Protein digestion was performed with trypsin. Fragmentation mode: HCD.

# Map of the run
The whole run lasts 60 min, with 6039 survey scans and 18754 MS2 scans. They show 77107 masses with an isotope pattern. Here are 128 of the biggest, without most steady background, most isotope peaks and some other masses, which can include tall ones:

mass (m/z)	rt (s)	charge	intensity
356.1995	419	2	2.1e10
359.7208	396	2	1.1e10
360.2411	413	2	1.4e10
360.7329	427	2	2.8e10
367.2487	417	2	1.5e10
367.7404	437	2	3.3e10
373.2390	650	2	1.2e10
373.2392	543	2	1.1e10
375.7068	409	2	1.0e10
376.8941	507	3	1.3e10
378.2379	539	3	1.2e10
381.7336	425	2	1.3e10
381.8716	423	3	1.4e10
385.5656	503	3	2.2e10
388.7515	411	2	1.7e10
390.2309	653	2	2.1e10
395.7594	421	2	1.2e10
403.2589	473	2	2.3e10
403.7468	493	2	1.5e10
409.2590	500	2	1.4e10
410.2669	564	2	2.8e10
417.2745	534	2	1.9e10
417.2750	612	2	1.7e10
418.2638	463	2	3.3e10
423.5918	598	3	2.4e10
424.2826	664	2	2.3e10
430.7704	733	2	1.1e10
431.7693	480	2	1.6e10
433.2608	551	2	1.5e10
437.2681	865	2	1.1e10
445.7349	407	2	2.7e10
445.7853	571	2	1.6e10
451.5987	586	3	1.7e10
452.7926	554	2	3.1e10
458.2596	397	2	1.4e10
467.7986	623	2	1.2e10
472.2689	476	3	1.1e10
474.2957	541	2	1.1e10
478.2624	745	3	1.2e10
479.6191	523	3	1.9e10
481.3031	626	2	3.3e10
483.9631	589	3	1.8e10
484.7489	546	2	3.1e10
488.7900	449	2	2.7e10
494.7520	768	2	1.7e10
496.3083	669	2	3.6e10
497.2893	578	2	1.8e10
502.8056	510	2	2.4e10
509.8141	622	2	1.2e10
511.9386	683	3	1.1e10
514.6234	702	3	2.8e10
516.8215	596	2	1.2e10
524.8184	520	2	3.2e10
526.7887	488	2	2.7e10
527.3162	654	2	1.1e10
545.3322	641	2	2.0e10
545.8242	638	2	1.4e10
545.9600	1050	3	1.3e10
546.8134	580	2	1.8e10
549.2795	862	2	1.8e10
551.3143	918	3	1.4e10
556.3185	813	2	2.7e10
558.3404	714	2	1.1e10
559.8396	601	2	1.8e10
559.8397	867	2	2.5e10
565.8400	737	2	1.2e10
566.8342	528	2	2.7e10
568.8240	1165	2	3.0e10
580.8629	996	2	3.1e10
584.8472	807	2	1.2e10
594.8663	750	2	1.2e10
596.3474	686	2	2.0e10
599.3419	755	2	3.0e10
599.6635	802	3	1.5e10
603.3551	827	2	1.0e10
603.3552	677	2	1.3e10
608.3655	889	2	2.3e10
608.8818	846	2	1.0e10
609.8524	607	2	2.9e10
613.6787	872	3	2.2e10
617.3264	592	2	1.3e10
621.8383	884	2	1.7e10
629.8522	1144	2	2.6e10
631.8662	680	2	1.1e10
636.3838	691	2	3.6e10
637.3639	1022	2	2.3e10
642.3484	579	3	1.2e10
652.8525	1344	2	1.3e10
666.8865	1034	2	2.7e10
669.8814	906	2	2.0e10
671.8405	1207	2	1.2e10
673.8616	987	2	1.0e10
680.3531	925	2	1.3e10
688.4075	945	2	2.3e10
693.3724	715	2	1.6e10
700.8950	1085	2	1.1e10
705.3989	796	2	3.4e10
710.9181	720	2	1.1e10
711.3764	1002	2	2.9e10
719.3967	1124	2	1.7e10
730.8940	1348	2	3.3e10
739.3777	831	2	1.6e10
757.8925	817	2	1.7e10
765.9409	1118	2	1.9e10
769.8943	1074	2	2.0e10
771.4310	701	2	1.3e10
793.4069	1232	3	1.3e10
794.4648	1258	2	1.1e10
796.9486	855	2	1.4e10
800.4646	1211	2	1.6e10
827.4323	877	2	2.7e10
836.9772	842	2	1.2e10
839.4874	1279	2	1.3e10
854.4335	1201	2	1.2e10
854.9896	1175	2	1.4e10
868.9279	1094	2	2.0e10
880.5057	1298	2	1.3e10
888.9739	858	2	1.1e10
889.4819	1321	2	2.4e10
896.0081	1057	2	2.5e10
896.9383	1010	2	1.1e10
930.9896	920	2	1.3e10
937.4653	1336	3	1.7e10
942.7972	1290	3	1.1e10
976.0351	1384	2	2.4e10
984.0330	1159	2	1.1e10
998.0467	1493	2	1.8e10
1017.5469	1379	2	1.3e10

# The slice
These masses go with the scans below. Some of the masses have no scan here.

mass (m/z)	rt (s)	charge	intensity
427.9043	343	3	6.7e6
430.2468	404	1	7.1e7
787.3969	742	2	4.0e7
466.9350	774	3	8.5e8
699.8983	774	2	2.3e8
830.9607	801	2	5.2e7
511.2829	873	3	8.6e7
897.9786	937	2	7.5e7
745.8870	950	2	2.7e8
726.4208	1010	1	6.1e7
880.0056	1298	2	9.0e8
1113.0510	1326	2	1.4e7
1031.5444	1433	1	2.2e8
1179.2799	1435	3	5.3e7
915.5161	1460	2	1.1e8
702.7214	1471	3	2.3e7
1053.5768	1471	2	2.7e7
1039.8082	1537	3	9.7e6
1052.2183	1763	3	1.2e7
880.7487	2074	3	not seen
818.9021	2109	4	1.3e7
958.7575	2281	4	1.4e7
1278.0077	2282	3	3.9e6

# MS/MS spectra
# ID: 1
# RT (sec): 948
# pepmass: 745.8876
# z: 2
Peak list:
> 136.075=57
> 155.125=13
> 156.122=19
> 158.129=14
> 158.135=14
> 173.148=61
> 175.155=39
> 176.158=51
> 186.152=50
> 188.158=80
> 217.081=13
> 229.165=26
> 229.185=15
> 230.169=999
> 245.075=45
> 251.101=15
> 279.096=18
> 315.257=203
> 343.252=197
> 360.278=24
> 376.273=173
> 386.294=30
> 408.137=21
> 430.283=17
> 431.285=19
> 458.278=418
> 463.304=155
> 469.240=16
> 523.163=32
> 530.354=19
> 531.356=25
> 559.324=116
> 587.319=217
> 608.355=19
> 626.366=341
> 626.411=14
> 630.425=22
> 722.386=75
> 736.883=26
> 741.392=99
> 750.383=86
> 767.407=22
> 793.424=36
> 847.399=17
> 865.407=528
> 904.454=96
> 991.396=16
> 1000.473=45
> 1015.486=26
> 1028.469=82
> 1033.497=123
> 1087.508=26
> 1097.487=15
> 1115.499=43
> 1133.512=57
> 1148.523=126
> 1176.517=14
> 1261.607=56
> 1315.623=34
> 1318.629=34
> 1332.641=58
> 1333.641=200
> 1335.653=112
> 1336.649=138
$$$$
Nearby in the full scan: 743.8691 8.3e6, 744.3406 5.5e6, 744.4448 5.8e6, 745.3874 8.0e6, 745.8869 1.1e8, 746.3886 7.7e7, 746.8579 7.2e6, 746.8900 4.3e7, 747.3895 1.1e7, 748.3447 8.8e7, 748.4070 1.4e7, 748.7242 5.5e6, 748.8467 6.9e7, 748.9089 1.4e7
ID: [+229.1629]-IDEYDYSK[+229.1629] (prob. 99%)
Interpreted peaks: 376.273 = y1 | 463.304 = y2 | 626.366 = y3 | 741.392 = y4 | 904.454 = y5 | 1033.497 = y6 | 1148.523 = y7 | 343.252 = b1 | 458.278 = b2 | 587.319 = b3 | 750.383 = b4 | 865.407 = b5 | 1028.469 = b6 | 1115.499 = b7 | 608.355 = y3-H2O | 1015.486 = y6-H2O | 847.399 = b5-H2O | 1097.487 = b7-H2O | 315.257 = a1 | 430.283 = a2 | 559.324 = a3 | 722.386 = a4 | 1000.473 = a6 | 1087.508 = a7 | 736.883 = prec-H2O++ | 217.081 = int DE-CO | 245.075 = int DE | 251.101 = int YS | 279.096 = int YD | 408.137 = int DEY | 523.163 = int DEYD | 136.075 = imm Y | 230.169 = whole tag

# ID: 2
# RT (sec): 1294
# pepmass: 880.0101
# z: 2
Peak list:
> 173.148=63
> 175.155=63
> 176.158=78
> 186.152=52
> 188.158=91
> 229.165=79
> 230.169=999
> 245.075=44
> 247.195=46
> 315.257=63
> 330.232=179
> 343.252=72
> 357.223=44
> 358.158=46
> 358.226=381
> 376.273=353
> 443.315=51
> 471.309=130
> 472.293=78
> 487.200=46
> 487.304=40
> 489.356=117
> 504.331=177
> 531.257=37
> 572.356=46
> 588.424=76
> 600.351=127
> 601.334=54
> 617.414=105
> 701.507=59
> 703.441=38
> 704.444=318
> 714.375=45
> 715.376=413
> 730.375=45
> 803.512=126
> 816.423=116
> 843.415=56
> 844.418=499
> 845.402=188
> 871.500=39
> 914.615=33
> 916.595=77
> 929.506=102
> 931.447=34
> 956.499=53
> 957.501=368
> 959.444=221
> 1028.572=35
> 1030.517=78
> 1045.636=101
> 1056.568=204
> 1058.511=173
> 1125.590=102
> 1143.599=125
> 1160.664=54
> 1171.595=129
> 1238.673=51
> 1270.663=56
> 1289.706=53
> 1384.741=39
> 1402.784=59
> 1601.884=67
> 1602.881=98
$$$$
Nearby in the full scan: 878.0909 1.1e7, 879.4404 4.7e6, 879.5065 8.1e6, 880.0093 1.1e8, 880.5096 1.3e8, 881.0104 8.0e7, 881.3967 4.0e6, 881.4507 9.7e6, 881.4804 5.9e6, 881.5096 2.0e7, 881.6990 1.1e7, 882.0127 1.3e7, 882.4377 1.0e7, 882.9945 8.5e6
ID: [+229.1629]-LEEEDNVLVLK[+229.1629] (prob. 99%)
Interpreted peaks: 376.273 = y1 | 489.356 = y2 | 588.424 = y3 | 701.507 = y4 | 914.615 = y6 | 343.252 = b1 | 472.293 = b2 | 601.334 = b3 | 730.375 = b4 | 845.402 = b5 | 959.444 = b6 | 1058.511 = b7 | 1171.595 = b8 | 1270.663 = b9 | 315.257 = a1 | 931.447 = a6 | 1030.517 = a7 | 1143.599 = a8 | 871.500 = prec-NH3++ | 230.169 = whole tag

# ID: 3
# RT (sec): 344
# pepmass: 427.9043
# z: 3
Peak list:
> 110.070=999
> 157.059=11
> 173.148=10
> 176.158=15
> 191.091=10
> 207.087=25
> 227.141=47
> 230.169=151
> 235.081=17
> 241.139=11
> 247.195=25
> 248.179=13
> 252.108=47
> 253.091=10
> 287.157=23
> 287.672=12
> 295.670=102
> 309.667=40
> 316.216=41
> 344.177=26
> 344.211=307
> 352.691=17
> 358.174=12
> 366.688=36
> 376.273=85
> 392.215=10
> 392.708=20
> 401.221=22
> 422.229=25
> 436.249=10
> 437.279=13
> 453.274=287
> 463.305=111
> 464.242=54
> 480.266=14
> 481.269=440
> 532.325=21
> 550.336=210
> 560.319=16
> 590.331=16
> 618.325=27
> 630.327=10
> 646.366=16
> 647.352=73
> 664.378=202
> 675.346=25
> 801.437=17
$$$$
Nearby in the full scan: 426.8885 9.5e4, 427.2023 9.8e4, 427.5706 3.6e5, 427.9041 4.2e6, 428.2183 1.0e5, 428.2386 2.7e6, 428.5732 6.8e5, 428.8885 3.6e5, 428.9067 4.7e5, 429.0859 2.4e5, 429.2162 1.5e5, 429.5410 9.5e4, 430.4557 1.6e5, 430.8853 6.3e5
ID: [+229.1629]-NHHNSSK[+229.1629] (prob. 99%)
Interpreted peaks: 376.273 = y1 | 463.305 = y2 | 550.336 = y3 | 664.378 = y4 | 801.437 = y5 | 401.221 = y5++ | 344.211 = b1 | 481.269 = b2 | 241.139 = b2++ | 618.325 = b3 | 309.667 = b3++ | 366.688 = b4++ | 532.325 = y3-H2O | 646.366 = y4-H2O | 647.352 = y4-NH3 | 392.215 = y5-H2O++ | 392.708 = y5-NH3++ | 464.242 = b2-NH3 | 358.174 = b4-NH3++ | 316.216 = a1 | 453.274 = a2 | 590.331 = a3 | 422.229 = prec-NH3+++ | 252.108 = int HN | 110.070 = imm H | 230.169 = whole tag

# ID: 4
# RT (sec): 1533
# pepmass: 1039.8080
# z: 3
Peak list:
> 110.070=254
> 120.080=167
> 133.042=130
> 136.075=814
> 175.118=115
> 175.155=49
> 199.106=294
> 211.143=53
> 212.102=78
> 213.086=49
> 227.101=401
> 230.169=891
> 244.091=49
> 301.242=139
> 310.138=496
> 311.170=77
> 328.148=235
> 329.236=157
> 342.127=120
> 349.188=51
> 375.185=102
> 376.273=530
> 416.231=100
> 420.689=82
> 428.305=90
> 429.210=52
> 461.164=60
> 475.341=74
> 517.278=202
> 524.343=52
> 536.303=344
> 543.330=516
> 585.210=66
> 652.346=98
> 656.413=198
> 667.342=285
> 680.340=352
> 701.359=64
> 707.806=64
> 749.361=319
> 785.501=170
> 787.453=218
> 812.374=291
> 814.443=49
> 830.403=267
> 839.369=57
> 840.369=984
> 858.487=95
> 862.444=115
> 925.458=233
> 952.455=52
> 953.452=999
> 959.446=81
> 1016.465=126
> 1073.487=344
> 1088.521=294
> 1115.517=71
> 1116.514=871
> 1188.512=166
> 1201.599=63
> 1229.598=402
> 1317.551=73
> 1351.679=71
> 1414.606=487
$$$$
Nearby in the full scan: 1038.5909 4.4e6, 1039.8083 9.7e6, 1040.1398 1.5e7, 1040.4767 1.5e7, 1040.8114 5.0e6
ID: [+229.1629]-GETYC[+57.0215]LYLPETFPEDGGEYMC[+57.0215]K[+229.1629] (prob. 99%)
Interpreted peaks: 376.273 = y1 | 536.303 = y2 | 667.342 = y3 | 830.403 = y4 | 959.446 = y5 | 1016.465 = y6 | 1073.487 = y7 | 1188.512 = y8 | 1317.551 = y9 | 1414.606 = y10 | 707.806 = y10++ | 416.231 = b2 | 517.278 = b3 | 680.340 = b4 | 840.369 = b5 | 953.452 = b6 | 1116.514 = b7 | 1229.598 = b8 | 652.346 = a4 | 812.374 = a5 | 925.458 = a6 | 1088.521 = a7 | 1201.599 = a8 | 199.106 = int PE-CO | 211.143 = int LP | 227.101 = int PE | 244.091 = int GGE | 310.138 = int PET-H2O | 328.148 = int PET | 342.127 = int PED | 585.210 = int PEDGGE | 120.080 = imm F | 133.042 = imm C(cam) | 136.075 = imm Y | 230.169 = whole tag

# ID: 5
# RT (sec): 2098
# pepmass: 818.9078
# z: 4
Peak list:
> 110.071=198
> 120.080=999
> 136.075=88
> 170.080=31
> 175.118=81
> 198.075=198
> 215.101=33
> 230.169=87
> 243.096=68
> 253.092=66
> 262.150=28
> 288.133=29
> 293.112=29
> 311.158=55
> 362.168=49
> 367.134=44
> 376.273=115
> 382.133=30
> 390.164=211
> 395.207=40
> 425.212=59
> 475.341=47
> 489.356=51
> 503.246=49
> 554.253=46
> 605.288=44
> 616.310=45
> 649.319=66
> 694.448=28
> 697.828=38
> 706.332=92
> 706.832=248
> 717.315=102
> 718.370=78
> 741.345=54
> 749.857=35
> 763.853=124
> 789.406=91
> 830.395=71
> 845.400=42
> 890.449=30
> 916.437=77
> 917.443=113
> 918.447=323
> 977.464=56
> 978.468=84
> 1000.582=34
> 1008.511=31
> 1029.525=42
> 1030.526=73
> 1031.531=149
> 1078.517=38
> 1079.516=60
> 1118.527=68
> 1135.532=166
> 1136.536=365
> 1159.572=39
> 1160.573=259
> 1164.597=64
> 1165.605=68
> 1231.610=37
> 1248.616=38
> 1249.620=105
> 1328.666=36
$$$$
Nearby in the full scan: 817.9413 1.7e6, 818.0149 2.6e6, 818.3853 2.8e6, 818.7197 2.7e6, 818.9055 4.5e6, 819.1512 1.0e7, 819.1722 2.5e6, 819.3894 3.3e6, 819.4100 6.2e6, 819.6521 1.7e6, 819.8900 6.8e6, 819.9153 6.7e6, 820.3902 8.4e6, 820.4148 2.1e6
ID: none found

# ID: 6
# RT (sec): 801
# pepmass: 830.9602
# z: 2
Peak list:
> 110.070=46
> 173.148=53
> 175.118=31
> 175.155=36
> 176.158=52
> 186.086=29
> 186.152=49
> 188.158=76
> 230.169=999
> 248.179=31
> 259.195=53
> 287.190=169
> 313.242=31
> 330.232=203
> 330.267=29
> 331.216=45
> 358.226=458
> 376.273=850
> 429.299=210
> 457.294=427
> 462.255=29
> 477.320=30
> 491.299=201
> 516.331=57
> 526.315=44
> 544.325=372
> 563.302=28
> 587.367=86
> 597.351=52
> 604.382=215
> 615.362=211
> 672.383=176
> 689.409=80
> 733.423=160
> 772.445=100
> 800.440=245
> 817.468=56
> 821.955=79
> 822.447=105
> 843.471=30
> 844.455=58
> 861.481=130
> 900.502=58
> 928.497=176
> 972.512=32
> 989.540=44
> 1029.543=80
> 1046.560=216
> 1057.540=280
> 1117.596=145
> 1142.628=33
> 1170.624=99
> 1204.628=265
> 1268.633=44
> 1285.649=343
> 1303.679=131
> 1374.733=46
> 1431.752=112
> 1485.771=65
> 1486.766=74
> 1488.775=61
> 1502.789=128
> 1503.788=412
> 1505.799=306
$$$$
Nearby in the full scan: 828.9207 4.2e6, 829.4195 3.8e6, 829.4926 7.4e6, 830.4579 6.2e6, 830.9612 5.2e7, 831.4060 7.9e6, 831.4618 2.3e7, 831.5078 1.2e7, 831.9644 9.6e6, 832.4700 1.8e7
ID: [+229.1629]-GAVSAGQQELDK[+229.1629] (prob. 99%)
Interpreted peaks: 376.273 = y1 | 491.299 = y2 | 604.382 = y3 | 733.423 = y4 | 861.481 = y5 | 989.540 = y6 | 1046.560 = y7 | 1117.596 = y8 | 1204.628 = y9 | 1374.733 = y11 | 287.190 = b1 | 358.226 = b2 | 457.294 = b3 | 544.325 = b4 | 615.362 = b5 | 672.383 = b6 | 800.440 = b7 | 928.497 = b8 | 1057.540 = b9 | 1170.624 = b10 | 1285.649 = b11 | 843.471 = y5-H2O | 844.455 = y5-NH3 | 972.512 = y6-NH3 | 526.315 = b4-H2O | 597.351 = b5-H2O | 1268.633 = b11-NH3 | 259.195 = a1 | 330.232 = a2 | 429.299 = a3 | 516.331 = a4 | 587.367 = a5 | 772.445 = a7 | 900.502 = a8 | 1029.543 = a9 | 1142.628 = a10 | 821.955 = prec-H2O++ | 822.447 = prec-NH3++ | 186.086 = int GQ | 230.169 = whole tag

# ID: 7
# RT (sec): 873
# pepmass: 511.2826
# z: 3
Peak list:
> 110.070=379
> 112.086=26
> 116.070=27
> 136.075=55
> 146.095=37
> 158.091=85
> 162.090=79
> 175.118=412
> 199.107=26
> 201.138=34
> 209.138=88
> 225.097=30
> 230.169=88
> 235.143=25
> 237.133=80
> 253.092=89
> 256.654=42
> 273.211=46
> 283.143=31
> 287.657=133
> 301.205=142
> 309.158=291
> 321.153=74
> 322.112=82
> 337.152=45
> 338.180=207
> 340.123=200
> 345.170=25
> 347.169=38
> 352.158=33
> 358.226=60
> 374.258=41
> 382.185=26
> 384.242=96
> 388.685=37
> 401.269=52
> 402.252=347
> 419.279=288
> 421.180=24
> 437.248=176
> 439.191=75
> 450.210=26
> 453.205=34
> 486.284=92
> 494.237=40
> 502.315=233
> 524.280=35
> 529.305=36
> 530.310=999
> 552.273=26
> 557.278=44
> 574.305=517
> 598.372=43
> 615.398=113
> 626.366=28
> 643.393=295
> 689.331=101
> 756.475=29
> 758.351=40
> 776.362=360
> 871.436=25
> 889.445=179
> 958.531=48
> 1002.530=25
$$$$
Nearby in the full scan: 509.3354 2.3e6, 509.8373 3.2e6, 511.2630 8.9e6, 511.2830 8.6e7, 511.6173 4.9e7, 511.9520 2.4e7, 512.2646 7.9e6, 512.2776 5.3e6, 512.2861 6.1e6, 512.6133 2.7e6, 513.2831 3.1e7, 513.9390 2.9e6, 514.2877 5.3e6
ID: [+229.1629]-ATQILSDHVYR (prob. 99%)
Interpreted peaks: 175.118 = y1 | 338.180 = y2 | 437.248 = y3 | 574.305 = y4 | 287.657 = y4++ | 689.331 = y5 | 345.170 = y5++ | 776.362 = y6 | 388.685 = y6++ | 889.445 = y7 | 1002.530 = y8 | 301.205 = b1 | 402.252 = b2 | 530.310 = b3 | 643.393 = b4 | 756.475 = b5 | 958.531 = b7 | 158.091 = y1-NH3 | 321.153 = y2-NH3 | 557.278 = y4-NH3 | 758.351 = y6-H2O | 871.436 = y7-H2O | 384.242 = b2-H2O | 626.366 = b4-NH3 | 273.211 = a1 | 374.258 = a2 | 502.315 = a3 | 615.398 = a4 | 209.138 = int HV-CO | 225.097 = int DH-CO | 237.133 = int HV | 253.092 = int DH | 322.112 = int SDH-H2O | 340.123 = int SDH | 352.158 = int DHV | 439.191 = int SDHV | 453.205 = int LSDH | 110.070 = imm H | 112.086 = imm R-NH3 | 136.075 = imm Y | 230.169 = whole tag

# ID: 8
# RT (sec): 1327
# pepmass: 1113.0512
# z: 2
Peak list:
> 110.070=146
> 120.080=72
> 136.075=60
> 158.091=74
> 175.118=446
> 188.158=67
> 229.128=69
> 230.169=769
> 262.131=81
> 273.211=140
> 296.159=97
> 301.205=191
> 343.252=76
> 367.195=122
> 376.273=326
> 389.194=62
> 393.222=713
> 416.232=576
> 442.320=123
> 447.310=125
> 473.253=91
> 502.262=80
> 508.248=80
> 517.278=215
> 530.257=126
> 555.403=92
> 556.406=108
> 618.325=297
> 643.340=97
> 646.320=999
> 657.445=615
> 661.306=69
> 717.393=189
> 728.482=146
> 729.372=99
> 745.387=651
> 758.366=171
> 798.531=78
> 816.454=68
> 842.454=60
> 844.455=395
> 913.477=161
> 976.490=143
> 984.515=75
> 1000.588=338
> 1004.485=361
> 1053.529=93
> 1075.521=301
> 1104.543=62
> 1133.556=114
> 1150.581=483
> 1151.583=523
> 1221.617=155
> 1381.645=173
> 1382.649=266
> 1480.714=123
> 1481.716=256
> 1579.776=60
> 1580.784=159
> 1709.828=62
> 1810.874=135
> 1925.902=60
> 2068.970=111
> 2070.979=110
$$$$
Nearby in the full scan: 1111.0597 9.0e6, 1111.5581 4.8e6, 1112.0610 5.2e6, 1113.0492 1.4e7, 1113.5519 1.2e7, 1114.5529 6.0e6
ID: [+229.1629]-ADTEVVC[+57.0215]APPTAYIDFAR (prob. 99%)
Interpreted peaks: 175.118 = y1 | 393.222 = y3 | 508.248 = y4 | 1053.529 = y9 | 1150.581 = y10 | 1221.617 = y11 | 1381.645 = y12 | 1480.714 = y13 | 1579.776 = y14 | 301.205 = b1 | 416.232 = b2 | 517.278 = b3 | 646.320 = b4 | 745.387 = b5 | 844.455 = b6 | 1004.485 = b7 | 1075.521 = b8 | 158.091 = y1-NH3 | 229.128 = y2-NH3 | 1133.556 = y10-NH3 | 273.211 = a1 | 618.325 = a4 | 717.393 = a5 | 976.490 = a7 | 1104.543 = prec-NH3++ | 296.159 = int PPT | 367.195 = int APPT | 530.257 = int PPTAY | 643.340 = int PPTAYI | 120.080 = imm F | 136.075 = imm Y | 230.169 = whole tag | 1151.583 = y10 M+1 | 1382.649 = y12 M+1

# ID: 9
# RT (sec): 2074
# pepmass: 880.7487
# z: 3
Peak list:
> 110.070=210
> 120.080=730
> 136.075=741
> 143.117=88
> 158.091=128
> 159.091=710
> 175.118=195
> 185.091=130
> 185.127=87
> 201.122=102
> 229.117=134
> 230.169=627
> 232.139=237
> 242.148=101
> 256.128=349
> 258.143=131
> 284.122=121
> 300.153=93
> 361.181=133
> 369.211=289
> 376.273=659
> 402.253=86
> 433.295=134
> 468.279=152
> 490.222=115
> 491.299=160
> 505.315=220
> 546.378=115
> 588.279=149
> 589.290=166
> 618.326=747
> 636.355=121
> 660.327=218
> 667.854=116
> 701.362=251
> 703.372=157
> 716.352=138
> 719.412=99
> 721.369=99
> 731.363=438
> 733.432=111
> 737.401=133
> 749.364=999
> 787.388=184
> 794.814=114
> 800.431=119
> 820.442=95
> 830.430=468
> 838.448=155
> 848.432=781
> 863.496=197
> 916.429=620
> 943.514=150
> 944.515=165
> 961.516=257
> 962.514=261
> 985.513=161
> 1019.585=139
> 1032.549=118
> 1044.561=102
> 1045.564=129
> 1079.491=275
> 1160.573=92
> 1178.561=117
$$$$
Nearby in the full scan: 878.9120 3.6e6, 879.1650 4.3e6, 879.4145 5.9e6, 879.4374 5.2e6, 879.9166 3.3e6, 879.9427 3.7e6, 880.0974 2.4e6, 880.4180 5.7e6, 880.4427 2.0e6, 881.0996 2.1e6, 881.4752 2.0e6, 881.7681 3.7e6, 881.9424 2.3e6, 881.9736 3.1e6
ID: unidentified

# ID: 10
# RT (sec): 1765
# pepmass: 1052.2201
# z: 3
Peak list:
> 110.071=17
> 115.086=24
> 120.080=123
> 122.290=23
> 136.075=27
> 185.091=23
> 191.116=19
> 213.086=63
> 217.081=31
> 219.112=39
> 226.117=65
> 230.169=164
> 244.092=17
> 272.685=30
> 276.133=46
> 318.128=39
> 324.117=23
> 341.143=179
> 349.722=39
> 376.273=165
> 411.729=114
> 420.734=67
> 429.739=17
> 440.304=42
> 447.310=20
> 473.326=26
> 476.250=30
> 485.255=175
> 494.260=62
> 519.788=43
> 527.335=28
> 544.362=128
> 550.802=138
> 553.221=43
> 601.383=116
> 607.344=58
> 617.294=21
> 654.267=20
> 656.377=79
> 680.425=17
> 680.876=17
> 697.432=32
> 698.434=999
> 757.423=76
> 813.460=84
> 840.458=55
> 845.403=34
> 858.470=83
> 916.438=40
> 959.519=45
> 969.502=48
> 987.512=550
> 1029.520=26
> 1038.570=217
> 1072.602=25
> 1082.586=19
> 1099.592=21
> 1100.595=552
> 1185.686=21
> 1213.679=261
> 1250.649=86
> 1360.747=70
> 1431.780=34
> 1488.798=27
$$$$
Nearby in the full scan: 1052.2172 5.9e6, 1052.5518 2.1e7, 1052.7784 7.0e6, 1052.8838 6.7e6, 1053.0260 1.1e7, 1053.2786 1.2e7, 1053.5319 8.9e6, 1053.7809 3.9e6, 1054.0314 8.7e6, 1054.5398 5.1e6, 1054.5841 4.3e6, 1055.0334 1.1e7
ID: [+229.1629]-PLSETTELIFAGVSETPDPQDPGPAK[+229.1629] (prob. 99%)
Interpreted peaks: 376.273 = y1 | 447.310 = y2 | 544.362 = y3 | 272.685 = y3++ | 601.383 = y4 | 698.434 = y5 | 349.722 = y5++ | 813.460 = y6 | 1038.570 = y8 | 519.788 = y8++ | 1250.649 = y10 | 440.304 = b2 | 527.335 = b3 | 656.377 = b4 | 757.423 = b5 | 858.470 = b6 | 987.512 = b7 | 1100.595 = b8 | 1213.679 = b9 | 1360.747 = b10 | 1431.780 = b11 | 1488.798 = b12 | 840.458 = b6-H2O | 969.502 = b7-H2O | 1082.586 = b8-H2O | 959.519 = a7 | 1072.602 = a8 | 1185.686 = a9 | 185.091 = int PD-CO | 191.116 = int FA-CO | 213.086 = int PD | 217.081 = int SE | 219.112 = int FA | 226.117 = int PQ | 244.092 = int QD | 276.133 = int FAG | 318.128 = int SET | 341.143 = int DPQ | 553.221 = int PDPQD | 120.080 = imm F | 230.169 = whole tag

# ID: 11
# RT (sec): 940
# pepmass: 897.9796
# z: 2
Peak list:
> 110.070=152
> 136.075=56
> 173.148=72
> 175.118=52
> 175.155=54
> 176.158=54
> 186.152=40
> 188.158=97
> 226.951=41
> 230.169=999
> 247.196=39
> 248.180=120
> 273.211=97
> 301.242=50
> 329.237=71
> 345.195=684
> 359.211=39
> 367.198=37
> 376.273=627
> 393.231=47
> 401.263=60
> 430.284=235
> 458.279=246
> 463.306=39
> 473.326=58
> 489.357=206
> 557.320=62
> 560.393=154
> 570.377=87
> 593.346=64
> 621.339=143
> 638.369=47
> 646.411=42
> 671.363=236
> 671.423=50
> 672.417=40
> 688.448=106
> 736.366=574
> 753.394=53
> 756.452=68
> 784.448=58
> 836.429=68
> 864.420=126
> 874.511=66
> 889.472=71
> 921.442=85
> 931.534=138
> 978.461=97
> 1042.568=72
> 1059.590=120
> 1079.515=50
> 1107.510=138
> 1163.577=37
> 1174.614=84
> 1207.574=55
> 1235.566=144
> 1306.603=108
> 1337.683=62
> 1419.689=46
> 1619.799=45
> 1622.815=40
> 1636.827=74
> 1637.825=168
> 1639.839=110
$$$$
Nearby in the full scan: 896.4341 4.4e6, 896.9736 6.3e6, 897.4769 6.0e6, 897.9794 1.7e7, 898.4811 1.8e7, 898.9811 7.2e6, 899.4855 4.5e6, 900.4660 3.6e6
ID: [+229.1629]-DIYDQGGEQAIK[+229.1629] (prob. 99%)
Interpreted peaks: 376.273 = y1 | 489.357 = y2 | 560.393 = y3 | 688.448 = y4 | 874.511 = y6 | 931.534 = y7 | 1059.590 = y8 | 1174.614 = y9 | 1337.683 = y10 | 345.195 = b1 | 458.279 = b2 | 621.339 = b3 | 736.366 = b4 | 864.420 = b5 | 921.442 = b6 | 978.461 = b7 | 1107.510 = b8 | 1235.566 = b9 | 1306.603 = b10 | 1419.689 = b11 | 671.423 = y4-NH3 | 1042.568 = y8-NH3 | 430.284 = a2 | 593.346 = a3 | 836.429 = a5 | 1079.515 = a8 | 1207.574 = a9 | 889.472 = prec-NH3++ | 136.075 = imm Y | 230.169 = whole tag

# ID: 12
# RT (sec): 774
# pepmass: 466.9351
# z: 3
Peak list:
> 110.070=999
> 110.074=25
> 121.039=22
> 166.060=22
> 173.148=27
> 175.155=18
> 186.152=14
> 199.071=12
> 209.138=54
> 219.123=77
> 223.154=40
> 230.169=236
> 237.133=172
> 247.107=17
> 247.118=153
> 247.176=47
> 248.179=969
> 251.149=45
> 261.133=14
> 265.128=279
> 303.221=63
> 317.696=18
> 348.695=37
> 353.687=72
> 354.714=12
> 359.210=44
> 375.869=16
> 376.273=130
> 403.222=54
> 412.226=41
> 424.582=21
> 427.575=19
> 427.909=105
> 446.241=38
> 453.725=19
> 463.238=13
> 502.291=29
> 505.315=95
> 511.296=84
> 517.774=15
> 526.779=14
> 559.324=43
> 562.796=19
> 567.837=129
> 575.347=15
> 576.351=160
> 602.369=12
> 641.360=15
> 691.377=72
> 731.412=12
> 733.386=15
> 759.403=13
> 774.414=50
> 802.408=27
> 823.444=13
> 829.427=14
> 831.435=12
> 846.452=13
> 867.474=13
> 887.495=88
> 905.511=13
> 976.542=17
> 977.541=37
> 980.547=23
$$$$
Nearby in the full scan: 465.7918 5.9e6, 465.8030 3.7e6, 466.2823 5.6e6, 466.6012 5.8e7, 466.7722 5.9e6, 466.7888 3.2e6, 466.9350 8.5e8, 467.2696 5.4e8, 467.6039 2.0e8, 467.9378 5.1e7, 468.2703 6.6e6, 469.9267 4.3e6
ID: [+229.1629]-ESIM[+15.9949]VAFK[+229.1629] (prob. 90%)
Interpreted peaks: 376.273 = y1 | 359.210 = b1 | 446.241 = b2 | 559.324 = b3 | 823.444 = y5-NH3 | 412.226 = y5-NH3++ | 230.169 = whole tag

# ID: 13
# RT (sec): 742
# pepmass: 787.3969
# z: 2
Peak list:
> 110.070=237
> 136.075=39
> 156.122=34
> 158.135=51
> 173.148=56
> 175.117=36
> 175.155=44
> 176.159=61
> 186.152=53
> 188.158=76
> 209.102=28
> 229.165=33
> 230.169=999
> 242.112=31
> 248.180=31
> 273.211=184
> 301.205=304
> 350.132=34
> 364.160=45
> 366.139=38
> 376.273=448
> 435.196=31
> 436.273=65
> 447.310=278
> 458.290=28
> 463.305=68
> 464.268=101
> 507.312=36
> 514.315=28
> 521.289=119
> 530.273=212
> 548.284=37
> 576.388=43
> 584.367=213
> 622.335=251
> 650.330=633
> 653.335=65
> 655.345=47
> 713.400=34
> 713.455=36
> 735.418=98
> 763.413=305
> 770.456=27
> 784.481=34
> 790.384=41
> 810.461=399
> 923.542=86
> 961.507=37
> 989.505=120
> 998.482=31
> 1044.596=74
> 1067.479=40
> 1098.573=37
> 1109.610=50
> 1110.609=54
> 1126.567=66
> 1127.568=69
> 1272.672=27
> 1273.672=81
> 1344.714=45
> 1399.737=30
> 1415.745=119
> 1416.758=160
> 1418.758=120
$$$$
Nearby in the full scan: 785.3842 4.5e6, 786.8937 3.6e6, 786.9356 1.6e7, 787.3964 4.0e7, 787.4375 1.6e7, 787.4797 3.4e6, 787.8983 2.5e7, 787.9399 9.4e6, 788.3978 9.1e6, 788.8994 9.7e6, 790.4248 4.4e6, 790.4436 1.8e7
ID: unknown

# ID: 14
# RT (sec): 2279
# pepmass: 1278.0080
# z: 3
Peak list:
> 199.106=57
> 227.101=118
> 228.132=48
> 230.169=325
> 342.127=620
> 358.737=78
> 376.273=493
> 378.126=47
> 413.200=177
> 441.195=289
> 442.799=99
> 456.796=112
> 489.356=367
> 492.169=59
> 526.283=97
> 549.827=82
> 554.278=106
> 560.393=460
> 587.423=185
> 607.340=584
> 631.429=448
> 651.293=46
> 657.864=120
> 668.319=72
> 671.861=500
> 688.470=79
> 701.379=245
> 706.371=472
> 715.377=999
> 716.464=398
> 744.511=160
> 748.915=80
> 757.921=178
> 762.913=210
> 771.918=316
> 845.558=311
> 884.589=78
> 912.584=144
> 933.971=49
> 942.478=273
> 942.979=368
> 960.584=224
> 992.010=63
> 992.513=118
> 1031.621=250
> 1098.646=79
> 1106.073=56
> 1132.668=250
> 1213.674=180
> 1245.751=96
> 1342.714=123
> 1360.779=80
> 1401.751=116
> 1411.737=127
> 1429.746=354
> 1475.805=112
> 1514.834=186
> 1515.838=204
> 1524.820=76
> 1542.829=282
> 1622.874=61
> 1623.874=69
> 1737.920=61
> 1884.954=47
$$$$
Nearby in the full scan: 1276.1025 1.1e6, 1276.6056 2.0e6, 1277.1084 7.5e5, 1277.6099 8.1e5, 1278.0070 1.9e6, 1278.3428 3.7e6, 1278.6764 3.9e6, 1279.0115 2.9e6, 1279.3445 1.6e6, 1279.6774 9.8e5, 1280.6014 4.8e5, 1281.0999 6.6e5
ID: [+229.1629]-K[+229.1629]EPVGEDESIPEDVLNFDDLTADTLAALK[+229.1629] (prob. 99%)
Interpreted peaks: 376.273 = y1 | 489.356 = y2 | 560.393 = y3 | 631.429 = y4 | 744.511 = y5 | 845.558 = y6 | 960.584 = y7 | 1031.621 = y8 | 1132.668 = y9 | 1245.751 = y10 | 1360.779 = y11 | 1475.805 = y12 | 1622.874 = y13 | 587.423 = b1 | 716.464 = b2 | 358.737 = b2++ | 912.584 = b4 | 456.796 = b4++ | 1098.646 = b6 | 549.827 = b6++ | 1213.674 = b7 | 607.340 = b7++ | 1342.714 = b8 | 671.861 = b8++ | 1429.746 = b9 | 715.377 = b9++ | 1542.829 = b10 | 771.918 = b10++ | 942.478 = b13++ | 992.010 = b14++ | 1411.737 = b9-H2O | 706.371 = b9-H2O++ | 1524.820 = b10-H2O | 762.913 = b10-H2O++ | 933.971 = b13-NH3++ | 688.470 = a2 | 884.589 = a4 | 1401.751 = a9 | 1514.834 = a10 | 199.106 = int EP-CO | 227.101 = int EP | 228.132 = int LN | 342.127 = int PED | 378.126 = int FDD | 441.195 = int PEDV | 492.169 = int NFDD | 554.278 = int PEDVL | 668.319 = int PEDVLN | 230.169 = whole tag | 942.979 = b13++ M+1 | 992.513 = b14++ M+1 | 1515.838 = a10 M+1 | 1623.874 = y13 M+1

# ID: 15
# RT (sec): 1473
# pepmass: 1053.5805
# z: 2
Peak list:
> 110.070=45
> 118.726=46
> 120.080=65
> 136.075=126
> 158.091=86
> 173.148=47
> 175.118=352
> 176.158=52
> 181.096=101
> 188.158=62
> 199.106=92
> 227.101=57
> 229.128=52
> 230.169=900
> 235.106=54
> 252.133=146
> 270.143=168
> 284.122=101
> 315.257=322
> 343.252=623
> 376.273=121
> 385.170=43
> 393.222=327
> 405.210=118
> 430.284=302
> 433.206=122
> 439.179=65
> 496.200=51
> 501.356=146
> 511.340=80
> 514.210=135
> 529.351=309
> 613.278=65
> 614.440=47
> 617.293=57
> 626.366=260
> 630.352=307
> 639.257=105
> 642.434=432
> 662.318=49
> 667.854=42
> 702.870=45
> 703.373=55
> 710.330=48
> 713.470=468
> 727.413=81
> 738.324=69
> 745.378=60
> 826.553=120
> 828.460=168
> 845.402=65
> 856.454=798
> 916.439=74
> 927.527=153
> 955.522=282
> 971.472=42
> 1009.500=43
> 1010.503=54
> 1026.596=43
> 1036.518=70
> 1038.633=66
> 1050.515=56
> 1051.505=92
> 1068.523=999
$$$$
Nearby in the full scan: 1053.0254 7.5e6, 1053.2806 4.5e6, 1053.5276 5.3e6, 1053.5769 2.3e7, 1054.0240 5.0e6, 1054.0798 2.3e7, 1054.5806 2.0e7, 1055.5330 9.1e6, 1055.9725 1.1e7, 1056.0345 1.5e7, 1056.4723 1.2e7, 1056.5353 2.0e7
ID: [+229.1629]-LSVLALPDPPEDAEVVGR (prob. 99%)
Interpreted peaks: 175.118 = y1 | 630.352 = y6 | 745.378 = y7 | 971.472 = y9 | 1068.523 = y10 | 343.252 = b1 | 430.284 = b2 | 529.351 = b3 | 642.434 = b4 | 713.470 = b5 | 826.553 = b6 | 1038.633 = b8 | 158.091 = y1-NH3 | 1050.515 = y10-H2O | 1051.505 = y10-NH3 | 511.340 = b3-H2O | 315.257 = a1 | 501.356 = a3 | 614.440 = a4 | 199.106 = int PE-CO | 227.101 = int PE | 439.179 = int DPPE | 639.257 = int PPEDAE | 230.169 = whole tag

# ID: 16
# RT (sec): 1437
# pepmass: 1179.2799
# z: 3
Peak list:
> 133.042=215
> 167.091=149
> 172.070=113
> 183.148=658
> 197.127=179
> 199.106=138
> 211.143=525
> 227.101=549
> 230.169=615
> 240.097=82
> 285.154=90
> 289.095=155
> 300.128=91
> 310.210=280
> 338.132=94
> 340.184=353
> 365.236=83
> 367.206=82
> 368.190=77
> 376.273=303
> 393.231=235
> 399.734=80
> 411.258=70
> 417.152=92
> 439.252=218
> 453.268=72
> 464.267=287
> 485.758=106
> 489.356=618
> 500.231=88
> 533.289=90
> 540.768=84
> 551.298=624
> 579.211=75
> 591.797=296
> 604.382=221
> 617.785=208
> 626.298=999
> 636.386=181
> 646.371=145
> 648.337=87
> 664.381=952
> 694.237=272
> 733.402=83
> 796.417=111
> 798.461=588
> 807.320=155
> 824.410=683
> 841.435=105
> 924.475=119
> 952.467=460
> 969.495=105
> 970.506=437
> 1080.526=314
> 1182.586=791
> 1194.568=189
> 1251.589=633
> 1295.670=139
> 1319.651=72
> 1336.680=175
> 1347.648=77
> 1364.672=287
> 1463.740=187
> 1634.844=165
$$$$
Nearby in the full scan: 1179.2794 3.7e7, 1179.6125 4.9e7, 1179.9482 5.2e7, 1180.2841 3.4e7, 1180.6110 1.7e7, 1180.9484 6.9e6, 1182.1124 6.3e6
ID: [+229.1629]-WK[+229.1629]LYSDQC[+57.0215]HHNLSLLPPPTELVC[+57.0215]NR (prob. 50%)
Interpreted peaks: 1182.586 = y10 | 591.797 = y10++ | 1295.670 = y11 | 648.337 = y11++ | 796.417 = y14-NH3++ | 133.042 = imm C(cam) | 230.169 = whole tag

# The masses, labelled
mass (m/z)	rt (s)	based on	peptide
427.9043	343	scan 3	[+229.1629]-NHHNSSK[+229.1629]
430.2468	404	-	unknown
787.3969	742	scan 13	unknown
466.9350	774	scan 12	[+229.1629]-ESIM[+15.9949]VAFK[+229.1629]
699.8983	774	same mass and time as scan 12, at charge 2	[+229.1629]-ESIM[+15.9949]VAFK[+229.1629]
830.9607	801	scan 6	[+229.1629]-GAVSAGQQELDK[+229.1629]
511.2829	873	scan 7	[+229.1629]-ATQILSDHVYR
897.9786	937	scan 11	[+229.1629]-DIYDQGGEQAIK[+229.1629]
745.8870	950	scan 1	[+229.1629]-IDEYDYSK[+229.1629]
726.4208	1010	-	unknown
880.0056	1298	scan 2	[+229.1629]-LEEEDNVLVLK[+229.1629]
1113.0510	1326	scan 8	[+229.1629]-ADTEVVC[+57.0215]APPTAYIDFAR
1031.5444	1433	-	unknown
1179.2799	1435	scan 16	[+229.1629]-WK[+229.1629]LYSDQC[+57.0215]HHNLSLLPPPTELVC[+57.0215]NR (uncertain)
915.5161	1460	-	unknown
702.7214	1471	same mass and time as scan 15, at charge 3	[+229.1629]-LSVLALPDPPEDAEVVGR
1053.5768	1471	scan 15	[+229.1629]-LSVLALPDPPEDAEVVGR
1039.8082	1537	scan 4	[+229.1629]-GETYC[+57.0215]LYLPETFPEDGGEYMC[+57.0215]K[+229.1629]
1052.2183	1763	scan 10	[+229.1629]-PLSETTELIFAGVSETPDPQDPGPAK[+229.1629]
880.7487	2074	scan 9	unknown
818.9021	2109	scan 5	unknown
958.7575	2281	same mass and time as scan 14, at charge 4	[+229.1629]-K[+229.1629]EPVGEDESIPEDVLNFDDLTADTLAALK[+229.1629]
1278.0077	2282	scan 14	[+229.1629]-K[+229.1629]EPVGEDESIPEDVLNFDDLTADTLAALK[+229.1629]